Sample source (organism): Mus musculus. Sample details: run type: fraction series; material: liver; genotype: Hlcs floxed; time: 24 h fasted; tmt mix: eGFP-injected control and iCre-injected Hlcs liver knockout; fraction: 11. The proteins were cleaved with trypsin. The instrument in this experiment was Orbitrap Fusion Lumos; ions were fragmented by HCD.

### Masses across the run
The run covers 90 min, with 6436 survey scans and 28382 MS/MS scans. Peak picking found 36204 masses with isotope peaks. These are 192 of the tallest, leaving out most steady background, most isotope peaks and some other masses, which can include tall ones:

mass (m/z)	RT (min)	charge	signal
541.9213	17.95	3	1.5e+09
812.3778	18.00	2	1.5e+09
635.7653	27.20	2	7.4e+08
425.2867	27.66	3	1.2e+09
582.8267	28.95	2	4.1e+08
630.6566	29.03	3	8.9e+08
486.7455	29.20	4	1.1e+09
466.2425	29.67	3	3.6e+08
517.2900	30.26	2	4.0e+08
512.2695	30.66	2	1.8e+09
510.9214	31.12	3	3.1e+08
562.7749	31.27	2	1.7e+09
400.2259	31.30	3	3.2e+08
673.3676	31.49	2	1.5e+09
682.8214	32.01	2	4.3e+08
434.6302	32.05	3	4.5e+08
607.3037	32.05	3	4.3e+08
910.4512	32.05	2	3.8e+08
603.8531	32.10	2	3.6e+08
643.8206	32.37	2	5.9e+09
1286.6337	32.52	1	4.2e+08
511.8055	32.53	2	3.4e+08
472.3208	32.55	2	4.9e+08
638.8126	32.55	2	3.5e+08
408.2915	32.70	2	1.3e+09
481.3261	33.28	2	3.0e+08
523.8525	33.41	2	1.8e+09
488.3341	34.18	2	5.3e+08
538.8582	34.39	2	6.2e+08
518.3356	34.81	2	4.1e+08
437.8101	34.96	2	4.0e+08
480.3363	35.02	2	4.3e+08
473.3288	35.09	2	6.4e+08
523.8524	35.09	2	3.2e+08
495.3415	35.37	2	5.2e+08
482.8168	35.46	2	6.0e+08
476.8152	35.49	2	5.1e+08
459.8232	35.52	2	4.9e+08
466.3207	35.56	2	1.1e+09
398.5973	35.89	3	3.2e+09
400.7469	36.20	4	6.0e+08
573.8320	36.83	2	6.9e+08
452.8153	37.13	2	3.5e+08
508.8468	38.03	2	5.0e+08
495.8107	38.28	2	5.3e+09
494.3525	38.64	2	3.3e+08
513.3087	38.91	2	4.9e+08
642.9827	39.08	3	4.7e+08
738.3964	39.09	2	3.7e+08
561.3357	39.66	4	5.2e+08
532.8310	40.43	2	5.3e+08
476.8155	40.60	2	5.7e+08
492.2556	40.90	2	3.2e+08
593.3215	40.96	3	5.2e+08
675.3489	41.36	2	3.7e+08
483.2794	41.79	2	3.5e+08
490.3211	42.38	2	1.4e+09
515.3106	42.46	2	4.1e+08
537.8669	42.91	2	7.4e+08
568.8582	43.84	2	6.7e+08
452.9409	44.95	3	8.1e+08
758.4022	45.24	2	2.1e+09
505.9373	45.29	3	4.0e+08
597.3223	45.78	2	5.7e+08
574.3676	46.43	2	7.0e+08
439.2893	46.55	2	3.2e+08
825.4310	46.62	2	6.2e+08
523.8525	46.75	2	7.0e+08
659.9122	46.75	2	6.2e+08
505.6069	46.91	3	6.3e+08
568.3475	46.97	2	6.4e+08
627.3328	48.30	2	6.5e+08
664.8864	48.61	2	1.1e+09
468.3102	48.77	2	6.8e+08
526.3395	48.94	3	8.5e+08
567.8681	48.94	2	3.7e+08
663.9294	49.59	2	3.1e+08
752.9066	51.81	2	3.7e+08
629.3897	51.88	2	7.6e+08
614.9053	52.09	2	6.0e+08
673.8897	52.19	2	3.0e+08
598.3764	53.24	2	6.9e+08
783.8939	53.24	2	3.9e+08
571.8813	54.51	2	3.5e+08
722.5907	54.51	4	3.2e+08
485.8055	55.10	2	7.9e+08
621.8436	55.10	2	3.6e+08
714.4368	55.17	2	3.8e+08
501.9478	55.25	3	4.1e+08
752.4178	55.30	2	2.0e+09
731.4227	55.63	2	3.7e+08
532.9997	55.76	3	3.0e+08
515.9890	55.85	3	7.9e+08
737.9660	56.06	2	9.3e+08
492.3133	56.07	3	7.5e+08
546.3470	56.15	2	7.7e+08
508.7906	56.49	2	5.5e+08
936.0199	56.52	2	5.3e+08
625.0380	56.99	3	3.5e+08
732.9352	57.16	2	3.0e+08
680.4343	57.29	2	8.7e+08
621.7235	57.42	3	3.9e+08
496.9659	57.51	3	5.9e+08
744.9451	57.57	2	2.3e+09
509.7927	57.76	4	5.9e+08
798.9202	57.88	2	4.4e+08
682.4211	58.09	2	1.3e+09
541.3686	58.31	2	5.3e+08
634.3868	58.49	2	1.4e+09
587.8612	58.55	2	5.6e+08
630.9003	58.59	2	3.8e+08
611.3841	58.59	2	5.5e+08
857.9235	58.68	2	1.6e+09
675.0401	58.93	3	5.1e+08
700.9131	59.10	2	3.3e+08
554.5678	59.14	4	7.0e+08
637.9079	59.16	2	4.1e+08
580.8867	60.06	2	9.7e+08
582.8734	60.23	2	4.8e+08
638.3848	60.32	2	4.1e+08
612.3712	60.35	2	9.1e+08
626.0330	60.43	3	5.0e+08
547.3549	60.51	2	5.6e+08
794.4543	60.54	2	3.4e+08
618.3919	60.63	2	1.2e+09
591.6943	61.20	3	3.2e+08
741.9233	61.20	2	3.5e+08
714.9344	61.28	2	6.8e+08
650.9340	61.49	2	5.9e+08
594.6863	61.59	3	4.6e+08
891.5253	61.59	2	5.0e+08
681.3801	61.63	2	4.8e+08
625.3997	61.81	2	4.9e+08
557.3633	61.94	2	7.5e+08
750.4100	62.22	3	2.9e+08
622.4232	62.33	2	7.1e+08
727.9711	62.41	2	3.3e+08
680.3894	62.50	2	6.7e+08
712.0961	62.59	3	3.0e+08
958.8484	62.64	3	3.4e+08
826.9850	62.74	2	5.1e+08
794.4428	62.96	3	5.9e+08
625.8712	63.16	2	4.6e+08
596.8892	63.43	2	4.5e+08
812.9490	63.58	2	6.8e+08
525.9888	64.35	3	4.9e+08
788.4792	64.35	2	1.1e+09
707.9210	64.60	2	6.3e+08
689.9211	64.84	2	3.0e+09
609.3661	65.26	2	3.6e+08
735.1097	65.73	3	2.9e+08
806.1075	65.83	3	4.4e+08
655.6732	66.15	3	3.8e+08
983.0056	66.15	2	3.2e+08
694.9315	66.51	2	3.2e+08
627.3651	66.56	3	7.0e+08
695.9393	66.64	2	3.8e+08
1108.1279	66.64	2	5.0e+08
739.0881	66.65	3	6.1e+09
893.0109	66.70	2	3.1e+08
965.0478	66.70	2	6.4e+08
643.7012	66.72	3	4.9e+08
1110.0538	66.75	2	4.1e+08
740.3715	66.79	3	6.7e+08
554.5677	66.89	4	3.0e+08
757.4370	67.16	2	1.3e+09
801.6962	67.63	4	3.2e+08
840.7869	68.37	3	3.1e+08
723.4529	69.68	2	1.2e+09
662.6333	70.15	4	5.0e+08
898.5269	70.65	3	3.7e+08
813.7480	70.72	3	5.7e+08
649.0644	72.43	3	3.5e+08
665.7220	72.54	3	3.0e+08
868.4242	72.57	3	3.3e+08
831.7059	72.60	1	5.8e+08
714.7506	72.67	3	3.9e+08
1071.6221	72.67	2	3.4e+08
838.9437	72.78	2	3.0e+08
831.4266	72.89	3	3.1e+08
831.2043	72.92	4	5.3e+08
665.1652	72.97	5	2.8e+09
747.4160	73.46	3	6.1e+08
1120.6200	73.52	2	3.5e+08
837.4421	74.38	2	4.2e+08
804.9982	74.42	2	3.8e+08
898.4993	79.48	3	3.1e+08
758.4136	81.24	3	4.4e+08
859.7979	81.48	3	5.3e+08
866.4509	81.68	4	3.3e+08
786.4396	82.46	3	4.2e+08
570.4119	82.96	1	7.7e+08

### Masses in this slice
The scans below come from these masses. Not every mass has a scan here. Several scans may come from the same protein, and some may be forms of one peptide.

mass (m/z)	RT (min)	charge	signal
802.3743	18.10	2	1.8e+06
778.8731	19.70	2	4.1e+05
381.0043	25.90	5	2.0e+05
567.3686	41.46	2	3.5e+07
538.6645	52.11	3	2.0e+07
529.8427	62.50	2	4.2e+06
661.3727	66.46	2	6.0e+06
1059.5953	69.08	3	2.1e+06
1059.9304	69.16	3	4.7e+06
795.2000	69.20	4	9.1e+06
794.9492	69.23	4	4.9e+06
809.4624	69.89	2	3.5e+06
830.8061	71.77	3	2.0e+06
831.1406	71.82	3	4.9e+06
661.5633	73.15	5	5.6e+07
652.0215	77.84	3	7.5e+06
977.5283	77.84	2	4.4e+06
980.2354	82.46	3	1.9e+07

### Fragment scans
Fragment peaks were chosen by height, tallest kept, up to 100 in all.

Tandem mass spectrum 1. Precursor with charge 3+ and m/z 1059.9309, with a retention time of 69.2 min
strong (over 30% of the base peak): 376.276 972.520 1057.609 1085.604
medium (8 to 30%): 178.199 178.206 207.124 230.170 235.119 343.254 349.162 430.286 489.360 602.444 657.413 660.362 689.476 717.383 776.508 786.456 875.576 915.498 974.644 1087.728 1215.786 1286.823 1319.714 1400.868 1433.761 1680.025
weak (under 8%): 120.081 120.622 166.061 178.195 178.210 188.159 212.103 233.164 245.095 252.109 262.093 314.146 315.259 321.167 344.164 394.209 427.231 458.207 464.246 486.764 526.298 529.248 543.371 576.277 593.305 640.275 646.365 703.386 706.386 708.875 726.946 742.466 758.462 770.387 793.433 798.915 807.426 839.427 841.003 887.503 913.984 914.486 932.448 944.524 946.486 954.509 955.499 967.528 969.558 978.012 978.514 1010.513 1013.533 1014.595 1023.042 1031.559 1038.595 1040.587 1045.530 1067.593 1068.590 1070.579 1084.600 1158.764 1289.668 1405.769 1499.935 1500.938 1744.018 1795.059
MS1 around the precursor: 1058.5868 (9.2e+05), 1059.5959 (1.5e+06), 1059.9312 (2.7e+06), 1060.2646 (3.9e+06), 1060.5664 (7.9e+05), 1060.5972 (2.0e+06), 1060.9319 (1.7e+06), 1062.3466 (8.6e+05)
Fragment matches: internal PH-28 at 207.124 | internal NP at 212.103 | cleaved tag at 230.170 | internal PH at 235.119 | internal PM(ox) at 245.095 | internal HN at 252.109 | internal NAGA at 314.146 | a1 at 315.259 | b1 at 343.254 | internal PM(ox)V at 344.164 | internal PHN at 349.162 | y1 at 376.276 | b2 at 430.286 | internal NPM(ox)V at 458.207 | y2 at 489.360 | b3 at 543.371 | y3 at 602.444 | b4 at 657.413 | b10^2 at 660.362 | y4 at 689.476 | b11-17^2 at 708.875 | b11^2 at 717.383 | a5 at 758.462 | y5 at 776.508 | b5 at 786.456 | b13^2 at 839.427 | y6 at 875.576 | a6 at 887.503 | b6 at 915.498 | a7 at 944.524 | b7-18 at 954.509 | b7-17 at 955.499 | b7 at 972.520 | y7 at 974.644 | b18^2 at 1045.530 | a8 at 1057.609 | b8-18 at 1067.593 | b8-18 M+1 at 1068.590 | b8 at 1085.604 | y8 at 1087.728 | y9 at 1158.764 | y10 at 1215.786 | y11 at 1286.823 | b10 at 1319.714 | y12 at 1400.868 | a11 at 1405.769 | b11 at 1433.761 | y13 at 1499.935 | y13 M+1 at 1500.938 | y15-64 at 1680.025 | y15 at 1744.018
Top candidate: (tmt)-LSLNEEGIPHNPM(ox)VNAGAIVVSSLIK(tmt) selected as M+1
Est. probability: 95%
From: Glutaminase liver isoform, mitochondrial (Gls2, Q571F8)

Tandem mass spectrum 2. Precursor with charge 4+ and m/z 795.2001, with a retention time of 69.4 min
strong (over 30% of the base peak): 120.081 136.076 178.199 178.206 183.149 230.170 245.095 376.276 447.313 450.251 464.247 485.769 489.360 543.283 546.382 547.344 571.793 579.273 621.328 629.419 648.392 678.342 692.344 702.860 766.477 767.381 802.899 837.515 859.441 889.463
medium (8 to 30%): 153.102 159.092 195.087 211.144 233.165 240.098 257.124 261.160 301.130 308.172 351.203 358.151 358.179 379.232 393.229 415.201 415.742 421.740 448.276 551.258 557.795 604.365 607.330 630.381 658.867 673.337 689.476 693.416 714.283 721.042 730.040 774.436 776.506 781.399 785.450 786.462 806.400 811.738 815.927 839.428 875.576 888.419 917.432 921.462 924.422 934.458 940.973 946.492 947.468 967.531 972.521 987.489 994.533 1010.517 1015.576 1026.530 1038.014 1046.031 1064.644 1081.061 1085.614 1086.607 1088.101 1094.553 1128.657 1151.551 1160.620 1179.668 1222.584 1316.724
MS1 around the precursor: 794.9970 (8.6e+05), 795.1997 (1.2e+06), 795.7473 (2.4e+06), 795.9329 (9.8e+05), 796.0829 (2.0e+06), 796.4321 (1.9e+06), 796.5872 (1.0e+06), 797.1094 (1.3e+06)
Fragment matches: cleaved tag at 230.170 | y1 at 376.276 | y2 at 489.360 | y4 at 689.476 | y5 at 776.506 | b5 at 786.462 | b13^2 at 839.428 | y6 at 875.576 | b7 at 972.521 | b8 at 1085.614
Top candidate: (tmt)-LSLNEEGIPHNPM(ox)VNAGAIVVSSLIK(tmt) selected as M+1
Est. probability: 80%
From: Glutaminase liver isoform, mitochondrial (Gls2, Q571F8), if the peptide is right

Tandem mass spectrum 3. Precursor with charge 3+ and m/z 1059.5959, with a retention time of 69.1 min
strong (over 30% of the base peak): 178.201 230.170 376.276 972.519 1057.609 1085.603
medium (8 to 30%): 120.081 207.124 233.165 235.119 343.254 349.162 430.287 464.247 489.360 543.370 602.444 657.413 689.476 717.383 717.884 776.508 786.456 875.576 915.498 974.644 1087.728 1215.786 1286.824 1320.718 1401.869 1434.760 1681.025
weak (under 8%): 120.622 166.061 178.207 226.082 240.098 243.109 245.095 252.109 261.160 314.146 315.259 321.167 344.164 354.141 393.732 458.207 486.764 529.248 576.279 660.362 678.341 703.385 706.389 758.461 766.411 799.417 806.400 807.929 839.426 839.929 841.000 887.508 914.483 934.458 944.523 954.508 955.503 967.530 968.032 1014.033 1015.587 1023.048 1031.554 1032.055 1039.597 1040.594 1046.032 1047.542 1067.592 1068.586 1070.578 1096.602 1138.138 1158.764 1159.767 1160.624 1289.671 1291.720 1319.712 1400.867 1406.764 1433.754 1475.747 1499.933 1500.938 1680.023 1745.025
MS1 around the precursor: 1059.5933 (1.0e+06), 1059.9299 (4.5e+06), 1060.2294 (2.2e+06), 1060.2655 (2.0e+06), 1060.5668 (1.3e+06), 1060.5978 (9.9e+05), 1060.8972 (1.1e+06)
Fragment matches: internal PH-28 at 207.124 | cleaved tag at 230.170 | internal PH at 235.119 | internal NAG at 243.109 | internal PM(ox) at 245.095 | internal HN at 252.109 | internal NAGA at 314.146 | a1 at 315.259 | b1 at 343.254 | internal PM(ox)V at 344.164 | internal PHN at 349.162 | y1 at 376.276 | b2 at 430.287 | internal NPM(ox)V at 458.207 | y2 at 489.360 | internal PM(ox)VNA at 529.248 | b3 at 543.370 | y3 at 602.444 | b4 at 657.413 | b10^2 at 660.362 | y4 at 689.476 | b11^2 at 717.383 | b11^2 M+1 at 717.884 | a5 at 758.461 | y5 at 776.508 | b5 at 786.456 | b13^2 at 839.426 | b13^2 M+1 at 839.929 | y6 at 875.576 | a6 at 887.508 | b6 at 915.498 | a7 at 944.523 | b7-18 at 954.508 | b7 at 972.519 | y7 at 974.644 | a8 at 1057.609 | b8-18 at 1067.592 | b8-17 at 1068.586 | b8 at 1085.603 | y8 at 1087.728 | y9 at 1158.764 | y9 M+1 at 1159.767 | y10 at 1215.786 | y11 at 1286.824 | a10 at 1291.720 | b10 at 1319.712 | b10 M+1 at 1320.718 | y12 at 1400.867 | y12 M+1 at 1401.869 | b11 at 1433.754 | y13 at 1499.933 | y13 M+1 at 1500.938 | y15-64 at 1680.023 | y15-64 M+1 at 1681.025
Top candidate: (tmt)-LSLNEEGIPHNPM(ox)VNAGAIVVSSLIK(tmt)
Est. probability: 99%
From: Glutaminase liver isoform, mitochondrial (Gls2, Q571F8)

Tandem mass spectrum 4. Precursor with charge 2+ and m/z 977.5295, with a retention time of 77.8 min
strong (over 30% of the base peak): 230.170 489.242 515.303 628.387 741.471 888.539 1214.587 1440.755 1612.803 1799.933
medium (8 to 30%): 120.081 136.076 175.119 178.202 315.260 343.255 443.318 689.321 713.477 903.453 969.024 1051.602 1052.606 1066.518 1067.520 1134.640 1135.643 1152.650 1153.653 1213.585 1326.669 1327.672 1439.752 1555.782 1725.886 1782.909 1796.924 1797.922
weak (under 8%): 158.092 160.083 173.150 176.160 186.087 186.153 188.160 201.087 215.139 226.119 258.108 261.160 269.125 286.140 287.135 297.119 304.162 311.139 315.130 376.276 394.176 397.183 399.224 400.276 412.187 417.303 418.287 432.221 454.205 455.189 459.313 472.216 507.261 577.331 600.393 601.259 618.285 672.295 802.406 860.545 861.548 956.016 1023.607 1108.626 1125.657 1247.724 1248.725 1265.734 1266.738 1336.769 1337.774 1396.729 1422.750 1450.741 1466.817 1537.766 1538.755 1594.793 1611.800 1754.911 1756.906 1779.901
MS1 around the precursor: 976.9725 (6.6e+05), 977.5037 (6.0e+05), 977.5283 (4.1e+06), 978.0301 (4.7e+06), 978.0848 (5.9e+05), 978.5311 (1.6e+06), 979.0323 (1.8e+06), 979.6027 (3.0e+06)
Fragment matches: imm(F) at 120.081 | imm(Y) at 136.076 | y1-17 at 158.092 | y1 at 175.119 | internal GQ at 186.087 | internal AE at 201.087 | internal TI at 215.139 | cleaved tag at 230.170 | internal QE at 258.108 | internal LF at 261.160 | internal GDL at 286.140 | y2-17 at 287.135 | internal EGQ-18 at 297.119 | y2 at 304.162 | internal FY at 311.139 | internal EGQ at 315.130 | a1 at 315.260 | b1 at 343.255 | internal FYT-18 at 394.176 | internal GDLL at 399.224 | b2 at 400.276 | internal FYT at 412.187 | y3 at 432.221 | y4-17 at 472.216 | y4 at 489.242 | b3 at 515.303 | a4 at 600.393 | y5-17 at 601.259 | y5 at 618.285 | b4 at 628.387 | y6-17 at 672.295 | y6 at 689.321 | a5 at 713.477 | b5 at 741.471 | y7 at 802.406 | a6 at 860.545 | b6 at 888.539 | y8 at 903.453 | a7 at 1023.607 | b7 at 1051.602 | y9 at 1066.518 | b8-18 at 1134.640 | b8 at 1152.650 | y10 at 1213.585 | b9-18 at 1247.724 | b9 at 1265.734 | y11 at 1326.669 | b10 at 1336.769 | y12 at 1439.752 | y13-17 at 1537.766 | y14 at 1611.800
Top candidate: (tmt)-LGDLLFYTIAEGQER
Est. probability: 99%
From: Glutaminase liver isoform, mitochondrial (Gls2, Q571F8)

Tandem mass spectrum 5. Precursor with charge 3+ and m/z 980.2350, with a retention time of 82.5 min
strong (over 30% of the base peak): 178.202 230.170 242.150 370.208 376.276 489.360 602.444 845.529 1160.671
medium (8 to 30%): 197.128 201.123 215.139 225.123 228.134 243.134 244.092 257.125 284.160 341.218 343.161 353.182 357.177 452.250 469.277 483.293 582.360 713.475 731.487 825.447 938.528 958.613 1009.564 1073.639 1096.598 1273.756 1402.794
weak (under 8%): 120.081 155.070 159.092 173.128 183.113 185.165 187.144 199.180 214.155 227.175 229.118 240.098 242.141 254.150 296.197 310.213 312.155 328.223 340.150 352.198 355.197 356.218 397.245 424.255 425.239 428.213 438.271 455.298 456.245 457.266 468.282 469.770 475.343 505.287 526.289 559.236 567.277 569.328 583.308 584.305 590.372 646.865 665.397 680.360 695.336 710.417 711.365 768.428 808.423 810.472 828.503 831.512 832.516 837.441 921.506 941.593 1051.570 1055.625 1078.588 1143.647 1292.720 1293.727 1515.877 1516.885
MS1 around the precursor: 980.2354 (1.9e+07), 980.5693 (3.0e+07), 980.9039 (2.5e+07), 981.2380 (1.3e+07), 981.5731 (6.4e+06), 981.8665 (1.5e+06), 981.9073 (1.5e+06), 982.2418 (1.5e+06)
Fragment matches: internal SL-28 at 173.128 | internal SL-18 at 183.113 | internal LT-28 at 187.144 | internal LT-18 at 197.128 | internal LL-28 at 199.180 | internal SL at 201.123 | a2 at 214.155 | internal LT at 215.139 | b2-17 at 225.123 | internal LL at 227.175 | internal VQ at 228.134 | internal DI at 229.118 | cleaved tag at 230.170 | b2 at 242.150 | internal LE at 243.134 | internal QD at 244.092 | internal QQ at 257.125 | internal LTL-18 at 310.213 | internal LTL at 328.223 | internal QLV at 341.218 | internal VQD at 343.161 | b3-18 at 352.198 | b3-17 at 353.182 | internal LLE at 356.218 | internal QDI at 357.177 | b3 at 370.208 | y1 at 376.276 | internal QDIA at 428.213 | a4 at 455.298 | internal LVQD at 456.245 | internal TLLE at 457.266 | internal QQLV at 469.277 | b4 at 483.293 | y2 at 489.360 | b5 at 582.360 | y3 at 602.444 | b6 at 710.417 | y4-18 at 713.475 | y4 at 731.487 | b7-17 at 808.423 | b7 at 825.447 | y5-17 at 828.503 | y5 at 845.529 | b8-17 at 921.506 | b8 at 938.528 | y6-17 at 941.593 | y6 at 958.613 | b9 at 1009.564 | y7-18 at 1055.625 | y7 at 1073.639 | b10-18 at 1078.588 | b10 at 1096.598 | y8-17 at 1143.647 | y8 at 1160.671 | y9 at 1273.756 | b12-18 at 1292.720 | b12-18 M+1 at 1293.727 | y10 at 1402.794 | y11 at 1515.877 | y11 M+1 at 1516.885
Top candidate: IQQLVQDIASLTLLEISDLNELLK(tmt)
Est. probability: 99%
From: Large ribosomal subunit protein bL12m (Mrpl12, Q9DB15)

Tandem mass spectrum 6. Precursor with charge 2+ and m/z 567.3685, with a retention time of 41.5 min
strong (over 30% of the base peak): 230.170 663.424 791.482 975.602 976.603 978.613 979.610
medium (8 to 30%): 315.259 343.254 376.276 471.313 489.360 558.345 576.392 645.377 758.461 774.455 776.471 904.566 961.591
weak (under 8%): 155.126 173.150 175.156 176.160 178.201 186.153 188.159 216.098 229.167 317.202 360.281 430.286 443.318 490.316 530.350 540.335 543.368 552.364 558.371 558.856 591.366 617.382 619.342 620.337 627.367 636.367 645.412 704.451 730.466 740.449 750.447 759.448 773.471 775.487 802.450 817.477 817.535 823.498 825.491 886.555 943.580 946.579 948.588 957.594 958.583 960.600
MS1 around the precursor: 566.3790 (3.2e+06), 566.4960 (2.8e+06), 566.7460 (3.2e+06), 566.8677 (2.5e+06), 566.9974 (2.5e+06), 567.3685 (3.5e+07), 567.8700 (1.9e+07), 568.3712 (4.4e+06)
Fragment matches: internal GSA at 216.098 | cleaved tag at 230.170 | a1 at 315.259 | b1 at 343.254 | y1 at 376.276 | b2 at 430.286 | b3 at 543.368 | precursor-17^2 at 558.856 | y4 at 591.366 | y5 at 704.451 | a6 at 730.466 | b6-18 at 740.449 | b6 at 758.461 | y6-18 at 773.471 | y6-17 at 774.455 | y6 at 791.482
Top candidate: (tmt)-ISIGSAK(tmt)
Est. probability: 75%
From: Uncharacterized protein C2orf42 homolog (Q8R3C1), if the peptide is right

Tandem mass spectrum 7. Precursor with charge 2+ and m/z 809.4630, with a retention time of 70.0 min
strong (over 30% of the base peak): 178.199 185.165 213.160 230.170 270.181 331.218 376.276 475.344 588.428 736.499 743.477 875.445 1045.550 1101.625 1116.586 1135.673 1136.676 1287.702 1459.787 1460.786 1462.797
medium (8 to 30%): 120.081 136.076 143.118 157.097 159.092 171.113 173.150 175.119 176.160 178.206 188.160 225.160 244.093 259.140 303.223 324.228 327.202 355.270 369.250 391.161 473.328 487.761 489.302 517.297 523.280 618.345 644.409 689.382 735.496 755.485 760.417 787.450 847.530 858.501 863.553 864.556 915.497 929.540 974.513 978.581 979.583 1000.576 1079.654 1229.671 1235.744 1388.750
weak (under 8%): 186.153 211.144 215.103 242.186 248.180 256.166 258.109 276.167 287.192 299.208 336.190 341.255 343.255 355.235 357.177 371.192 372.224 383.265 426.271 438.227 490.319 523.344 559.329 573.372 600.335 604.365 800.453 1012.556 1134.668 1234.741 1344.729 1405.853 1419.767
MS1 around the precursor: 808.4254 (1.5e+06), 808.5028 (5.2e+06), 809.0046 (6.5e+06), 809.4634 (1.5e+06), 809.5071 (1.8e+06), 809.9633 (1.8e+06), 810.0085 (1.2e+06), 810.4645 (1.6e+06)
Fragment matches: imm(W) at 159.092 | y1 at 175.119 | cleaved tag at 230.170 | internal AAI at 256.166 | internal AAD at 258.109 | y2-17 at 259.140 | y2 at 276.167 | a1 at 303.223 | b1 at 331.218 | internal VAAI at 355.235 | internal AADV at 357.177 | internal AAII at 369.250 | y3-17 at 372.224 | a2 at 489.302 | b2 at 517.297 | y5 at 573.372 | b3-18 at 600.335 | b3 at 618.345 | y6 at 644.409 | b4 at 689.382 | y7 at 743.477 | b5 at 760.417 | precursor-18^2 at 800.453 | y8 at 858.501 | b6 at 875.445 | y9 at 929.540 | b7 at 974.513 | y10 at 1000.576 | b8 at 1045.550 | y11 at 1101.625 | b9 at 1116.586 | b10 at 1229.671 | y12 at 1287.702
Top candidate: (tmt)-TWTAADVAAIITR
Est. probability: 99%
From: H-2 class I histocompatibility antigen, Q10 alpha chain (H2-Q10, P01898)

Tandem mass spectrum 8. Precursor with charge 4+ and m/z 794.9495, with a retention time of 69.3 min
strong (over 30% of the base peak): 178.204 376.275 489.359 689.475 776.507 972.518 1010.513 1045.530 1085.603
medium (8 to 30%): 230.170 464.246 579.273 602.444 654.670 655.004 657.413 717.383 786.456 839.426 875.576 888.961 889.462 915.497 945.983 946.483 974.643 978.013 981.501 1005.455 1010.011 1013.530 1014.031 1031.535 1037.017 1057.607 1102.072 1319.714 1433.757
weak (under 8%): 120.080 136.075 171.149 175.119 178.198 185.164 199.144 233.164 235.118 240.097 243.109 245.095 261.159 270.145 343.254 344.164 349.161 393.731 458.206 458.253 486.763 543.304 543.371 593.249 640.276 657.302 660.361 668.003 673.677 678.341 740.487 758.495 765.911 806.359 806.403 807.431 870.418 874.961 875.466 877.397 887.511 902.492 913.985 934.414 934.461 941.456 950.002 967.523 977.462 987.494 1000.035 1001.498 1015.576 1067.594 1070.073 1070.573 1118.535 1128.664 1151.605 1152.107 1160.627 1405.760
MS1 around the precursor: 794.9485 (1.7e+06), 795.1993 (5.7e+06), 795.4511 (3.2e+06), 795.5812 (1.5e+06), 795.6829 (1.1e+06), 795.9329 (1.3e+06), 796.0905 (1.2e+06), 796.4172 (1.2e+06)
Same neutral mass as scan 3, at another charge and at about the same time. Shared peaks include scan 3's b13^2, y1, y2, y3, y4, y5, y6 and y7.
Fragment matches: internal VV-28 at 171.149 | internal VV at 199.144 | cleaved tag at 230.170 | internal PH at 235.118 | internal NAG at 243.109 | internal PM(ox) at 245.095 | b1 at 343.254 | internal PM(ox)V at 344.164 | internal PHN at 349.161 | y1 at 376.275 | internal NPM(ox)V at 458.206 | y2 at 489.359 | b3 at 543.371 | internal PHNPM(ox) at 593.249 | y3 at 602.444 | b4 at 657.413 | b10^2 at 660.361 | y4 at 689.475 | b11^2 at 717.383 | y5-18 at 758.495 | b12^2 at 765.911 | y5 at 776.507 | b5 at 786.456 | b13^2 at 839.426 | y6 at 875.576 | b14^2 at 888.961 | b14^2 M+1 at 889.462 | b6 at 915.497 | b15^2 at 945.983 | b15^2 M+1 at 946.483 | b7 at 972.518 | y7 at 974.643 | b16^2 at 981.501 | b17-17^2 at 1001.498 | b17^2 at 1010.011 | b17^2 M+1 at 1010.513 | b18-17^2 at 1037.017 | b18^2 at 1045.530 | a8 at 1057.607 | b8-18 at 1067.594 | b8 at 1085.603 | b19^2 at 1102.072 | b20^2 at 1151.605 | b20^2 M+1 at 1152.107 | b10 at 1319.714 | a11 at 1405.760 | b11 at 1433.757
Top candidate: (tmt)-LSLNEEGIPHNPM(ox)VNAGAIVVSSLIK(tmt)
Est. probability: 99%
From: Glutaminase liver isoform, mitochondrial (Gls2, Q571F8)

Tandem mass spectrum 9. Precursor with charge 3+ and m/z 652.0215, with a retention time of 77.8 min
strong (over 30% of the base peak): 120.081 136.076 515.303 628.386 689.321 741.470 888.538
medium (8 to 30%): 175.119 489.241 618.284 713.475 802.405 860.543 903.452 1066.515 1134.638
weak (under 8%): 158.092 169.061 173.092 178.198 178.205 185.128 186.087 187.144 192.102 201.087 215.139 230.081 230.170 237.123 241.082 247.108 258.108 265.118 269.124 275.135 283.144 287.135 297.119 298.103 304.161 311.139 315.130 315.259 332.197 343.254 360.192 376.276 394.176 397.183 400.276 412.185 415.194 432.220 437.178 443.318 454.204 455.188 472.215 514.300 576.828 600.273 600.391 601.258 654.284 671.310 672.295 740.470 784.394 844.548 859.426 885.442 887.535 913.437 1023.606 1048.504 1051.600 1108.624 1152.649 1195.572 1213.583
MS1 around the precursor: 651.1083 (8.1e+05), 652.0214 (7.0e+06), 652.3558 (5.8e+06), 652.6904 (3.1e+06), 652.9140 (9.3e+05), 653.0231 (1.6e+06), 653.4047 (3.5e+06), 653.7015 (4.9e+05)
Same neutral mass as scan 4, at another charge and at about the same time. Recurring here: scan 4's y3, y4, y5, y6, y7, y8, y9 and y10.
Fragment matches: imm(F) at 120.081 | imm(Y) at 136.076 | y1-17 at 158.092 | internal AE-28 at 173.092 | y1 at 175.119 | internal IA at 185.128 | internal GQ at 186.087 | internal TI-28 at 187.144 | internal AE at 201.087 | internal TI at 215.139 | cleaved tag at 230.170 | internal YT-28 at 237.123 | internal YT-18 at 247.108 | internal QE at 258.108 | internal YT at 265.118 | internal FY-28 at 283.144 | y2-17 at 287.135 | internal EGQ-18 at 297.119 | y2 at 304.161 | internal FY at 311.139 | internal EGQ at 315.130 | a1 at 315.259 | b1 at 343.254 | internal FYT-18 at 394.176 | b2 at 400.276 | internal FYT at 412.185 | y3-17 at 415.194 | y3 at 432.220 | y4-17 at 472.215 | y4 at 489.241 | b3 at 515.303 | y5-18 at 600.273 | a4 at 600.391 | y5-17 at 601.258 | y5 at 618.284 | b4 at 628.386 | y6-18 at 671.310 | y6-17 at 672.295 | y6 at 689.321 | a5 at 713.475 | b5 at 741.470 | y7-18 at 784.394 | y7 at 802.405 | a6 at 860.543 | y8-18 at 885.442 | b6 at 888.538 | y8 at 903.452 | a7 at 1023.606 | y9-18 at 1048.504 | b7 at 1051.600 | y9 at 1066.515 | b8-18 at 1134.638 | b8 at 1152.649 | y10-18 at 1195.572 | y10 at 1213.583
Top candidate: (tmt)-LGDLLFYTIAEGQER
Est. probability: 99%
From: Glutaminase liver isoform, mitochondrial (Gls2, Q571F8)

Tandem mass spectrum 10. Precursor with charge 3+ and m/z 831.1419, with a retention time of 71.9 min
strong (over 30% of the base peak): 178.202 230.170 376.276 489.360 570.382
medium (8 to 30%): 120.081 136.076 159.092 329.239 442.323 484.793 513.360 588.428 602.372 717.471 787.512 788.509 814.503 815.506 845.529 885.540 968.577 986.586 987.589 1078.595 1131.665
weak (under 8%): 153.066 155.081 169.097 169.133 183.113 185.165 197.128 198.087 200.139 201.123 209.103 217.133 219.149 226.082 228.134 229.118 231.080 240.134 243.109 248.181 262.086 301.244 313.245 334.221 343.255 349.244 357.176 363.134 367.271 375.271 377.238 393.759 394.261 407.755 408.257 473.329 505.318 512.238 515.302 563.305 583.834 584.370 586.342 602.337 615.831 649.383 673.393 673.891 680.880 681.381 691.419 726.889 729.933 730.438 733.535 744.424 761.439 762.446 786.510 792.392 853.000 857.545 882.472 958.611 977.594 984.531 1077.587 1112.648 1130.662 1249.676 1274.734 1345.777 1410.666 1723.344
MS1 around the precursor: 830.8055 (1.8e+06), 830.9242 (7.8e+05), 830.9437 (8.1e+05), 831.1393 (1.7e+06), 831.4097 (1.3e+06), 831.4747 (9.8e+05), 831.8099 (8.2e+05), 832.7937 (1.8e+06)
Fragment matches: imm(F) at 120.081 | cleaved tag at 230.170 | a1 at 301.244 | b1 at 329.239 | internal DLGA at 357.176 | internal TM(ox)N at 363.134 | y1 at 376.276 | b2 at 442.323 | y2 at 489.360 | b3 at 513.360 | b4 at 570.382 | y3 at 588.428 | y4 at 717.471 | a6 at 786.510 | a6 M+1 at 787.512 | y5 at 788.509 | b6 at 814.503 | b6 M+1 at 815.506 | y6 at 845.529 | a7 at 857.545 | b7 at 885.540 | y7 at 958.611 | b8-18 at 968.577 | b8 at 986.586 | b8 M+1 at 987.589 | y9-18 at 1112.648 | y9 at 1130.662 | y9 M+1 at 1131.665
Top candidate: (tmt)-VLAGPFATM(ox)NLGDLGAEVIK(tmt) selected as M+1
Est. probability: 99%
From: Succinyl-CoA:glutarate CoA-transferase (Sugct, Q7TNE1)

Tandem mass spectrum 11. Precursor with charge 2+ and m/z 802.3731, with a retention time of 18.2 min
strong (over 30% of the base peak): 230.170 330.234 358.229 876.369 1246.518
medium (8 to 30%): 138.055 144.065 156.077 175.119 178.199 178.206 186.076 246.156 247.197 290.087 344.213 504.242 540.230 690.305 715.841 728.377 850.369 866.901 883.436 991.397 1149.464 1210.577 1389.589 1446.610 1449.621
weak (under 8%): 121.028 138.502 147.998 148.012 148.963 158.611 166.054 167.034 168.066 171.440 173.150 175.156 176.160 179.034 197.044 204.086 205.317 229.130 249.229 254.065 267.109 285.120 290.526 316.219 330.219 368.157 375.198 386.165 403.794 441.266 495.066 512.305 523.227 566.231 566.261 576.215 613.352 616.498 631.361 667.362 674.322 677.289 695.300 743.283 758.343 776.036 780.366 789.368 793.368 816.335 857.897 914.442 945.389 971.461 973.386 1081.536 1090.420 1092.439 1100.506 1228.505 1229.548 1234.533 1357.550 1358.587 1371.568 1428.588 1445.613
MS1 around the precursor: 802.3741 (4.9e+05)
Fragment matches: y1 at 175.119 | y2-17 at 229.130 | cleaved tag at 230.170 | y2 at 246.156 | a1 at 330.234 | b1 at 358.229 | y3 at 375.198 | y4 at 504.242 | b3 at 512.305 | y11-18^2 at 566.231 | b4 at 613.352 | y6 at 690.305 | b5 at 728.377 | precursor-18^2 at 793.368 | y8 at 876.369 | b7 at 914.442 | b8 at 971.461 | y9-18 at 973.386 | y9 at 991.397 | y10 at 1092.439 | b9 at 1100.506 | y11 at 1149.464 | y12-18 at 1228.505 | b10 at 1229.548 | y12 at 1246.518 | b11 at 1358.587
Top candidate: (tmt)-QPGTN(deam)GEGEEEAR
Est. probability: 99%
From: Rabankyrin-5 (Ankfy1, Q810B6)

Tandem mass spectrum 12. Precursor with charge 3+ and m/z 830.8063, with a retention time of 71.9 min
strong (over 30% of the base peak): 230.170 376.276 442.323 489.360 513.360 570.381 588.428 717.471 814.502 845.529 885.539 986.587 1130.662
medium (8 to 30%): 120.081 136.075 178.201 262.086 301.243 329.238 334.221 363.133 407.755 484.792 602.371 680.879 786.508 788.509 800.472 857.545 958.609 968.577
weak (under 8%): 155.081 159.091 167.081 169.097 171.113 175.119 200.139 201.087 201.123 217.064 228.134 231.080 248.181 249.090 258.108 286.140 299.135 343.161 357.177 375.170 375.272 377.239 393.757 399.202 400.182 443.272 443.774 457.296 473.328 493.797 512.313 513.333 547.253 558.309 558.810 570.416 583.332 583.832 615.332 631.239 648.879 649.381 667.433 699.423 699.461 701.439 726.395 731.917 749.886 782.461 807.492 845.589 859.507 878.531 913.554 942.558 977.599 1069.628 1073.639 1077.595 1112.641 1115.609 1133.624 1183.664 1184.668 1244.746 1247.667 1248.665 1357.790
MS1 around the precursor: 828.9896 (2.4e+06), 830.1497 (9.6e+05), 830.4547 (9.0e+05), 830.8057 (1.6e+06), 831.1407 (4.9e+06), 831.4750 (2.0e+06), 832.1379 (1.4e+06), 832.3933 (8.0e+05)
Fragment matches: imm(F) at 120.081 | internal GP at 155.081 | internal LG at 171.113 | internal NL-28 at 200.139 | internal AE at 201.087 | internal NL at 228.134 | cleaved tag at 230.170 | internal TM(ox)-18 at 231.080 | internal TM(ox) at 249.090 | internal GAE at 258.108 | internal M(ox)N at 262.086 | internal LGD at 286.140 | a1 at 301.243 | b1 at 329.238 | internal GDLG at 343.161 | internal DLGA at 357.177 | internal TM(ox)N at 363.133 | internal M(ox)NL at 375.170 | y1 at 376.276 | internal NLGD at 400.182 | b2 at 442.323 | y2 at 489.360 | b3 at 513.360 | b4 at 570.381 | y3-18 at 570.416 | y3 at 588.428 | b5 at 667.433 | y4-18 at 699.461 | y4 at 717.471 | a6 at 786.508 | y5 at 788.509 | b6 at 814.502 | y6 at 845.529 | a7 at 857.545 | b7 at 885.539 | y7 at 958.609 | b8-18 at 968.577 | b8 at 986.587 | b9-64 at 1069.628 | y8 at 1073.639 | b9-18 at 1115.609 | y9 at 1130.662 | b9 at 1133.624 | b10-64 at 1183.664 | b10-64 M+1 at 1184.668 | b10 at 1247.667 | b10 M+1 at 1248.665 | y11 at 1357.790
Top candidate: (tmt)-VLAGPFATM(ox)NLGDLGAEVIK(tmt)
Est. probability: 99%
From: Succinyl-CoA:glutarate CoA-transferase (Sugct, Q7TNE1)

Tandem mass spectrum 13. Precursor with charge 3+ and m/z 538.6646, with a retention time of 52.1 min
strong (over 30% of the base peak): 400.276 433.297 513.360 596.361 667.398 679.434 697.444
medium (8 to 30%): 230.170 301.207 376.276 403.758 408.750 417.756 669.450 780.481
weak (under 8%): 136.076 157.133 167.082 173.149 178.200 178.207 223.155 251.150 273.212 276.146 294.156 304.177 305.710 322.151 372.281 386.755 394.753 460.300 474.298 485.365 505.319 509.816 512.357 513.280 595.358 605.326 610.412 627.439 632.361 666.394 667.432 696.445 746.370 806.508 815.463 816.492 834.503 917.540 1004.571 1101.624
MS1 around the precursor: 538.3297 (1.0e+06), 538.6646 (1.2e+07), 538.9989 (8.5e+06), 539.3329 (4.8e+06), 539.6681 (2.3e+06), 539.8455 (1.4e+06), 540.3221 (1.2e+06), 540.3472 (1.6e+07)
Fragment matches: imm(Y) at 136.076 | internal HL-28 at 223.155 | cleaved tag at 230.170 | internal HL at 251.150 | a1 at 273.212 | b1 at 301.207 | internal PSH at 322.151 | a2 at 372.281 | y1 at 376.276 | b2 at 400.276 | b6-18^2 at 408.750 | b6^2 at 417.756 | y2 at 433.297 | b7^2 at 474.298 | a3 at 485.365 | b8^2 at 509.816 | b3 at 513.360 | y3 at 596.361 | b4 at 610.412 | y4 at 667.398 | a5 at 669.450 | b5-18 at 679.434 | b5 at 697.444 | y5 at 780.481 | a6 at 806.508 | b6-18 at 816.492 | b6 at 834.503 | y6 at 917.540 | y7 at 1004.571 | y8 at 1101.624
Top candidate: (tmt)-AVIPSHLAYGK(tmt)
Est. probability: 99%
From: Peptidyl-prolyl cis-trans isomerase FKBP11 (Fkbp11, Q9D1M7)

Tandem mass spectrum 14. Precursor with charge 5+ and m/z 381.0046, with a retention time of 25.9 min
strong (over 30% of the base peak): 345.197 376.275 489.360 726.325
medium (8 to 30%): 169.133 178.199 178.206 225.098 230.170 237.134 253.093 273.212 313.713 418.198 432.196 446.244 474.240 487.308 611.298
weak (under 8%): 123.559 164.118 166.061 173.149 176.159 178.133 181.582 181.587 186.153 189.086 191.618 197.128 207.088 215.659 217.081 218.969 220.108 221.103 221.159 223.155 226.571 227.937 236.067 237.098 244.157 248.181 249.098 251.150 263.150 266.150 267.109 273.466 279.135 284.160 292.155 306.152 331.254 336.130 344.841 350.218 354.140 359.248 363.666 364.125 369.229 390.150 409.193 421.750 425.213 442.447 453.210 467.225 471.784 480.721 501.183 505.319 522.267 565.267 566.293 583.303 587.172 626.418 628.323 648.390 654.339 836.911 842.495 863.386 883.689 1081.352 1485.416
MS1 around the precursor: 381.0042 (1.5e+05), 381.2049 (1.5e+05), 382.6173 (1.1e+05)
Fragment matches: internal PV-28 at 169.133 | internal SE-28 at 189.086 | internal PV at 197.128 | internal SE at 217.081 | internal HL-28 at 223.155 | internal HD-28 at 225.098 | cleaved tag at 230.170 | internal EH-18 at 249.098 | internal HL at 251.150 | internal HD at 253.093 | internal PVS-18 at 266.150 | internal EH at 267.109 | internal PVS at 284.160 | b3^2 at 306.152 | y3^2 at 313.713 | internal SEH-18 at 336.130 | b1 at 345.197 | internal SEH at 354.140 | y1-17 at 359.248 | b4^2 at 363.666 | y4-18^2 at 369.229 | y1 at 376.275 | internal HDH at 390.150 | y5^2 at 421.750 | b5^2 at 432.196 | a2 at 446.244 | internal VSEH at 453.210 | internal SEHL at 467.225 | b2 at 474.240 | b6^2 at 480.721 | y2 at 489.360 | a3 at 583.303 | b3 at 611.298 | y3 at 626.418 | b4 at 726.325 | y5 at 842.495 | b5 at 863.386
Top candidate: (tmt)-DEHDHPVSEHLK(tmt)
Est. probability: 99%
From: PHD finger protein 3 (Phf3, B2RQG2)

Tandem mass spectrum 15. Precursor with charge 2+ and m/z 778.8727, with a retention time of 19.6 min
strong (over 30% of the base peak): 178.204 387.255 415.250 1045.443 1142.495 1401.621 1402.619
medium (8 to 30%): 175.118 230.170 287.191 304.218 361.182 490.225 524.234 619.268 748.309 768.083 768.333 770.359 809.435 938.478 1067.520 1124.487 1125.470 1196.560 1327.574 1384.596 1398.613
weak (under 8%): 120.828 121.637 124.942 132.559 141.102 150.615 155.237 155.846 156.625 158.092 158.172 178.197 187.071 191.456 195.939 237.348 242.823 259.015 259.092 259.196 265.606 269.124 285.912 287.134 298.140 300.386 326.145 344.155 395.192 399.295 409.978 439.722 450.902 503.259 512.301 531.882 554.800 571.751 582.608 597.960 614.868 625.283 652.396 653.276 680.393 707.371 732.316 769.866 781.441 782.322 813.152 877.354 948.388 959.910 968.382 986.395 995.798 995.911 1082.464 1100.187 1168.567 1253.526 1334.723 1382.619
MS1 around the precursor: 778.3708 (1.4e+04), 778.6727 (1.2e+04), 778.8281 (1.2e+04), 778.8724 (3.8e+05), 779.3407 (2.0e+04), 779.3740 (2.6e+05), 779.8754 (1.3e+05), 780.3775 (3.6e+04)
Fragment matches: y1-17 at 158.092 | y1 at 175.118 | internal EG at 187.071 | cleaved tag at 230.170 | internal EE at 259.092 | a1 at 259.196 | y2-17 at 287.134 | b1 at 287.191 | internal PAE at 298.140 | y3-17 at 344.155 | y3 at 361.182 | a2 at 387.255 | internal PPAE at 395.192 | b2 at 415.250 | y4 at 490.225 | b3 at 512.301 | internal PPAEE at 524.234 | y10^2 at 571.751 | y5 at 619.268 | a5 at 652.396 | internal PPAEEE at 653.276 | b5 at 680.393 | y6 at 748.309 | precursor-18^2 at 769.866 | precursor-17^2 at 770.359 | a6 at 781.441 | b6 at 809.435 | y7 at 877.354 | b7 at 938.478 | y8 at 948.388 | y9 at 1045.443 | b8 at 1067.520 | y10-18 at 1124.487 | y10-17 at 1125.470 | y10 at 1142.495 | a9 at 1168.567 | b9 at 1196.560 | y11-17 at 1253.526 | b11 at 1382.619
Top candidate: (tmt)-GQPPAEEEEGER
Est. probability: 99%
From: Zinc finger CCCH domain-containing protein 4 (Zc3h4, Q6ZPZ3)

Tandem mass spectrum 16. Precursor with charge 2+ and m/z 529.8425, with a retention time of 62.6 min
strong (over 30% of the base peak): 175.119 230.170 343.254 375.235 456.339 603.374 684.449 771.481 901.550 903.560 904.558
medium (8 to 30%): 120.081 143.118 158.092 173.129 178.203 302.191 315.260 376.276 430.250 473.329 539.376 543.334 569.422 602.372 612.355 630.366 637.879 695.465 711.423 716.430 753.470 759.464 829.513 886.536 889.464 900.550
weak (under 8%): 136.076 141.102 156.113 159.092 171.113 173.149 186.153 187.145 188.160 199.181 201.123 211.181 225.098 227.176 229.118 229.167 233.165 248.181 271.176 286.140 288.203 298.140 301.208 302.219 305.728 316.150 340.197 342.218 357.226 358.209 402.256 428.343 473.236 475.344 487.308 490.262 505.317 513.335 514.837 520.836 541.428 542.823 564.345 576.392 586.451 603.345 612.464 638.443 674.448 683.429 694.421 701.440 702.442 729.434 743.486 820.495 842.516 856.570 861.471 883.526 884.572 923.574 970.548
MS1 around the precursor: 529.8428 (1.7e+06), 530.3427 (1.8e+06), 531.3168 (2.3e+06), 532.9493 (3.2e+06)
Fragment matches: y1-17 at 158.092 | internal SI-28 at 173.129 | y1 at 175.119 | internal LL-28 at 199.181 | internal SI at 201.123 | internal LL at 227.176 | internal LD at 229.118 | cleaved tag at 230.170 | y2-17 at 271.176 | y2 at 288.203 | internal LDS-18 at 298.140 | a1 at 315.260 | internal LDS at 316.150 | b1 at 343.254 | y3-18 at 357.226 | y3-17 at 358.209 | y3 at 375.235 | a2 at 428.343 | b2 at 456.339 | y4-17 at 473.236 | y4 at 490.262 | precursor-18^2 at 520.836 | a3 at 541.428 | b3 at 569.422 | y5 at 603.345 | b4 at 684.449 | y6 at 716.430 | a5 at 743.486 | b5-18 at 753.470 | b5 at 771.481 | a6 at 856.570 | b6 at 884.572
Top candidate: (tmt)-LLLDSIR
Est. probability: 80%
Could also be: (tmt)-LLIDSLR - 10%; (tmt)-IILDSIR - 10%
From: Alpha-1,6-mannosyl-glycoprotein 2-beta-N-acetylglucosaminyltransferase (Mgat2, Q921V5) (or a close relative)

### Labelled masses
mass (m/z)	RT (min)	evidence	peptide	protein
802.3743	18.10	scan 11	(tmt)-QPGTN(deam)GEGEEEAR	Ankfy1
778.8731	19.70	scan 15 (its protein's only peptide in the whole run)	(tmt)-GQPPAEEEEGER	Zc3h4 (rests on one peptide)
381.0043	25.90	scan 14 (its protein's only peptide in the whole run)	(tmt)-DEHDHPVSEHLK(tmt)	Phf3 (rests on one peptide)
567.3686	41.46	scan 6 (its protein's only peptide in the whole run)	(tmt)-ISIGSAK(tmt) (uncertain)	Uncharacterized protein C2orf42 homolog (Q8R3C1), if the peptide is right (rests on one peptide)
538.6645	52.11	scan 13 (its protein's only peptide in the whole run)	(tmt)-AVIPSHLAYGK(tmt)	Fkbp11 (rests on one peptide)
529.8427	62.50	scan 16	(tmt)-LLLDSIR (I or L uncertain)	Mgat2 (or a close relative)
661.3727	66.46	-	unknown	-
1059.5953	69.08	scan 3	(tmt)-LSLNEEGIPHNPM(ox)VNAGAIVVSSLIK(tmt)	Gls2
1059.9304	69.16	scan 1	(tmt)-LSLNEEGIPHNPM(ox)VNAGAIVVSSLIK(tmt) selected as M+1	Gls2
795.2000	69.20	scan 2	(tmt)-LSLNEEGIPHNPM(ox)VNAGAIVVSSLIK(tmt) selected as M+1 (uncertain)	Gls2, if the peptide is right
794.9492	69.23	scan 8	(tmt)-LSLNEEGIPHNPM(ox)VNAGAIVVSSLIK(tmt)	Gls2
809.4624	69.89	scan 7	(tmt)-TWTAADVAAIITR	H2-Q10
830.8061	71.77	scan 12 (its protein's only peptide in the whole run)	(tmt)-VLAGPFATM(ox)NLGDLGAEVIK(tmt)	Sugct (rests on one peptide)
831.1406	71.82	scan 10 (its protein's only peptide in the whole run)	(tmt)-VLAGPFATM(ox)NLGDLGAEVIK(tmt) selected as M+1	Sugct (rests on one peptide)
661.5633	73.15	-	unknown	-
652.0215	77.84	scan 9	(tmt)-LGDLLFYTIAEGQER	Gls2
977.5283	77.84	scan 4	(tmt)-LGDLLFYTIAEGQER	Gls2
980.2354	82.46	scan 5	IQQLVQDIASLTLLEISDLNELLK(tmt)	Mrpl12

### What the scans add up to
- Scans 1, 3, 4, 8 and 9: 2 peptides of Glutaminase liver isoform, mitochondrial (Gls2, Q571F8). These scans cover residues 72-86 and 254-279 of its 602 residues. Scan 2 may belong here too.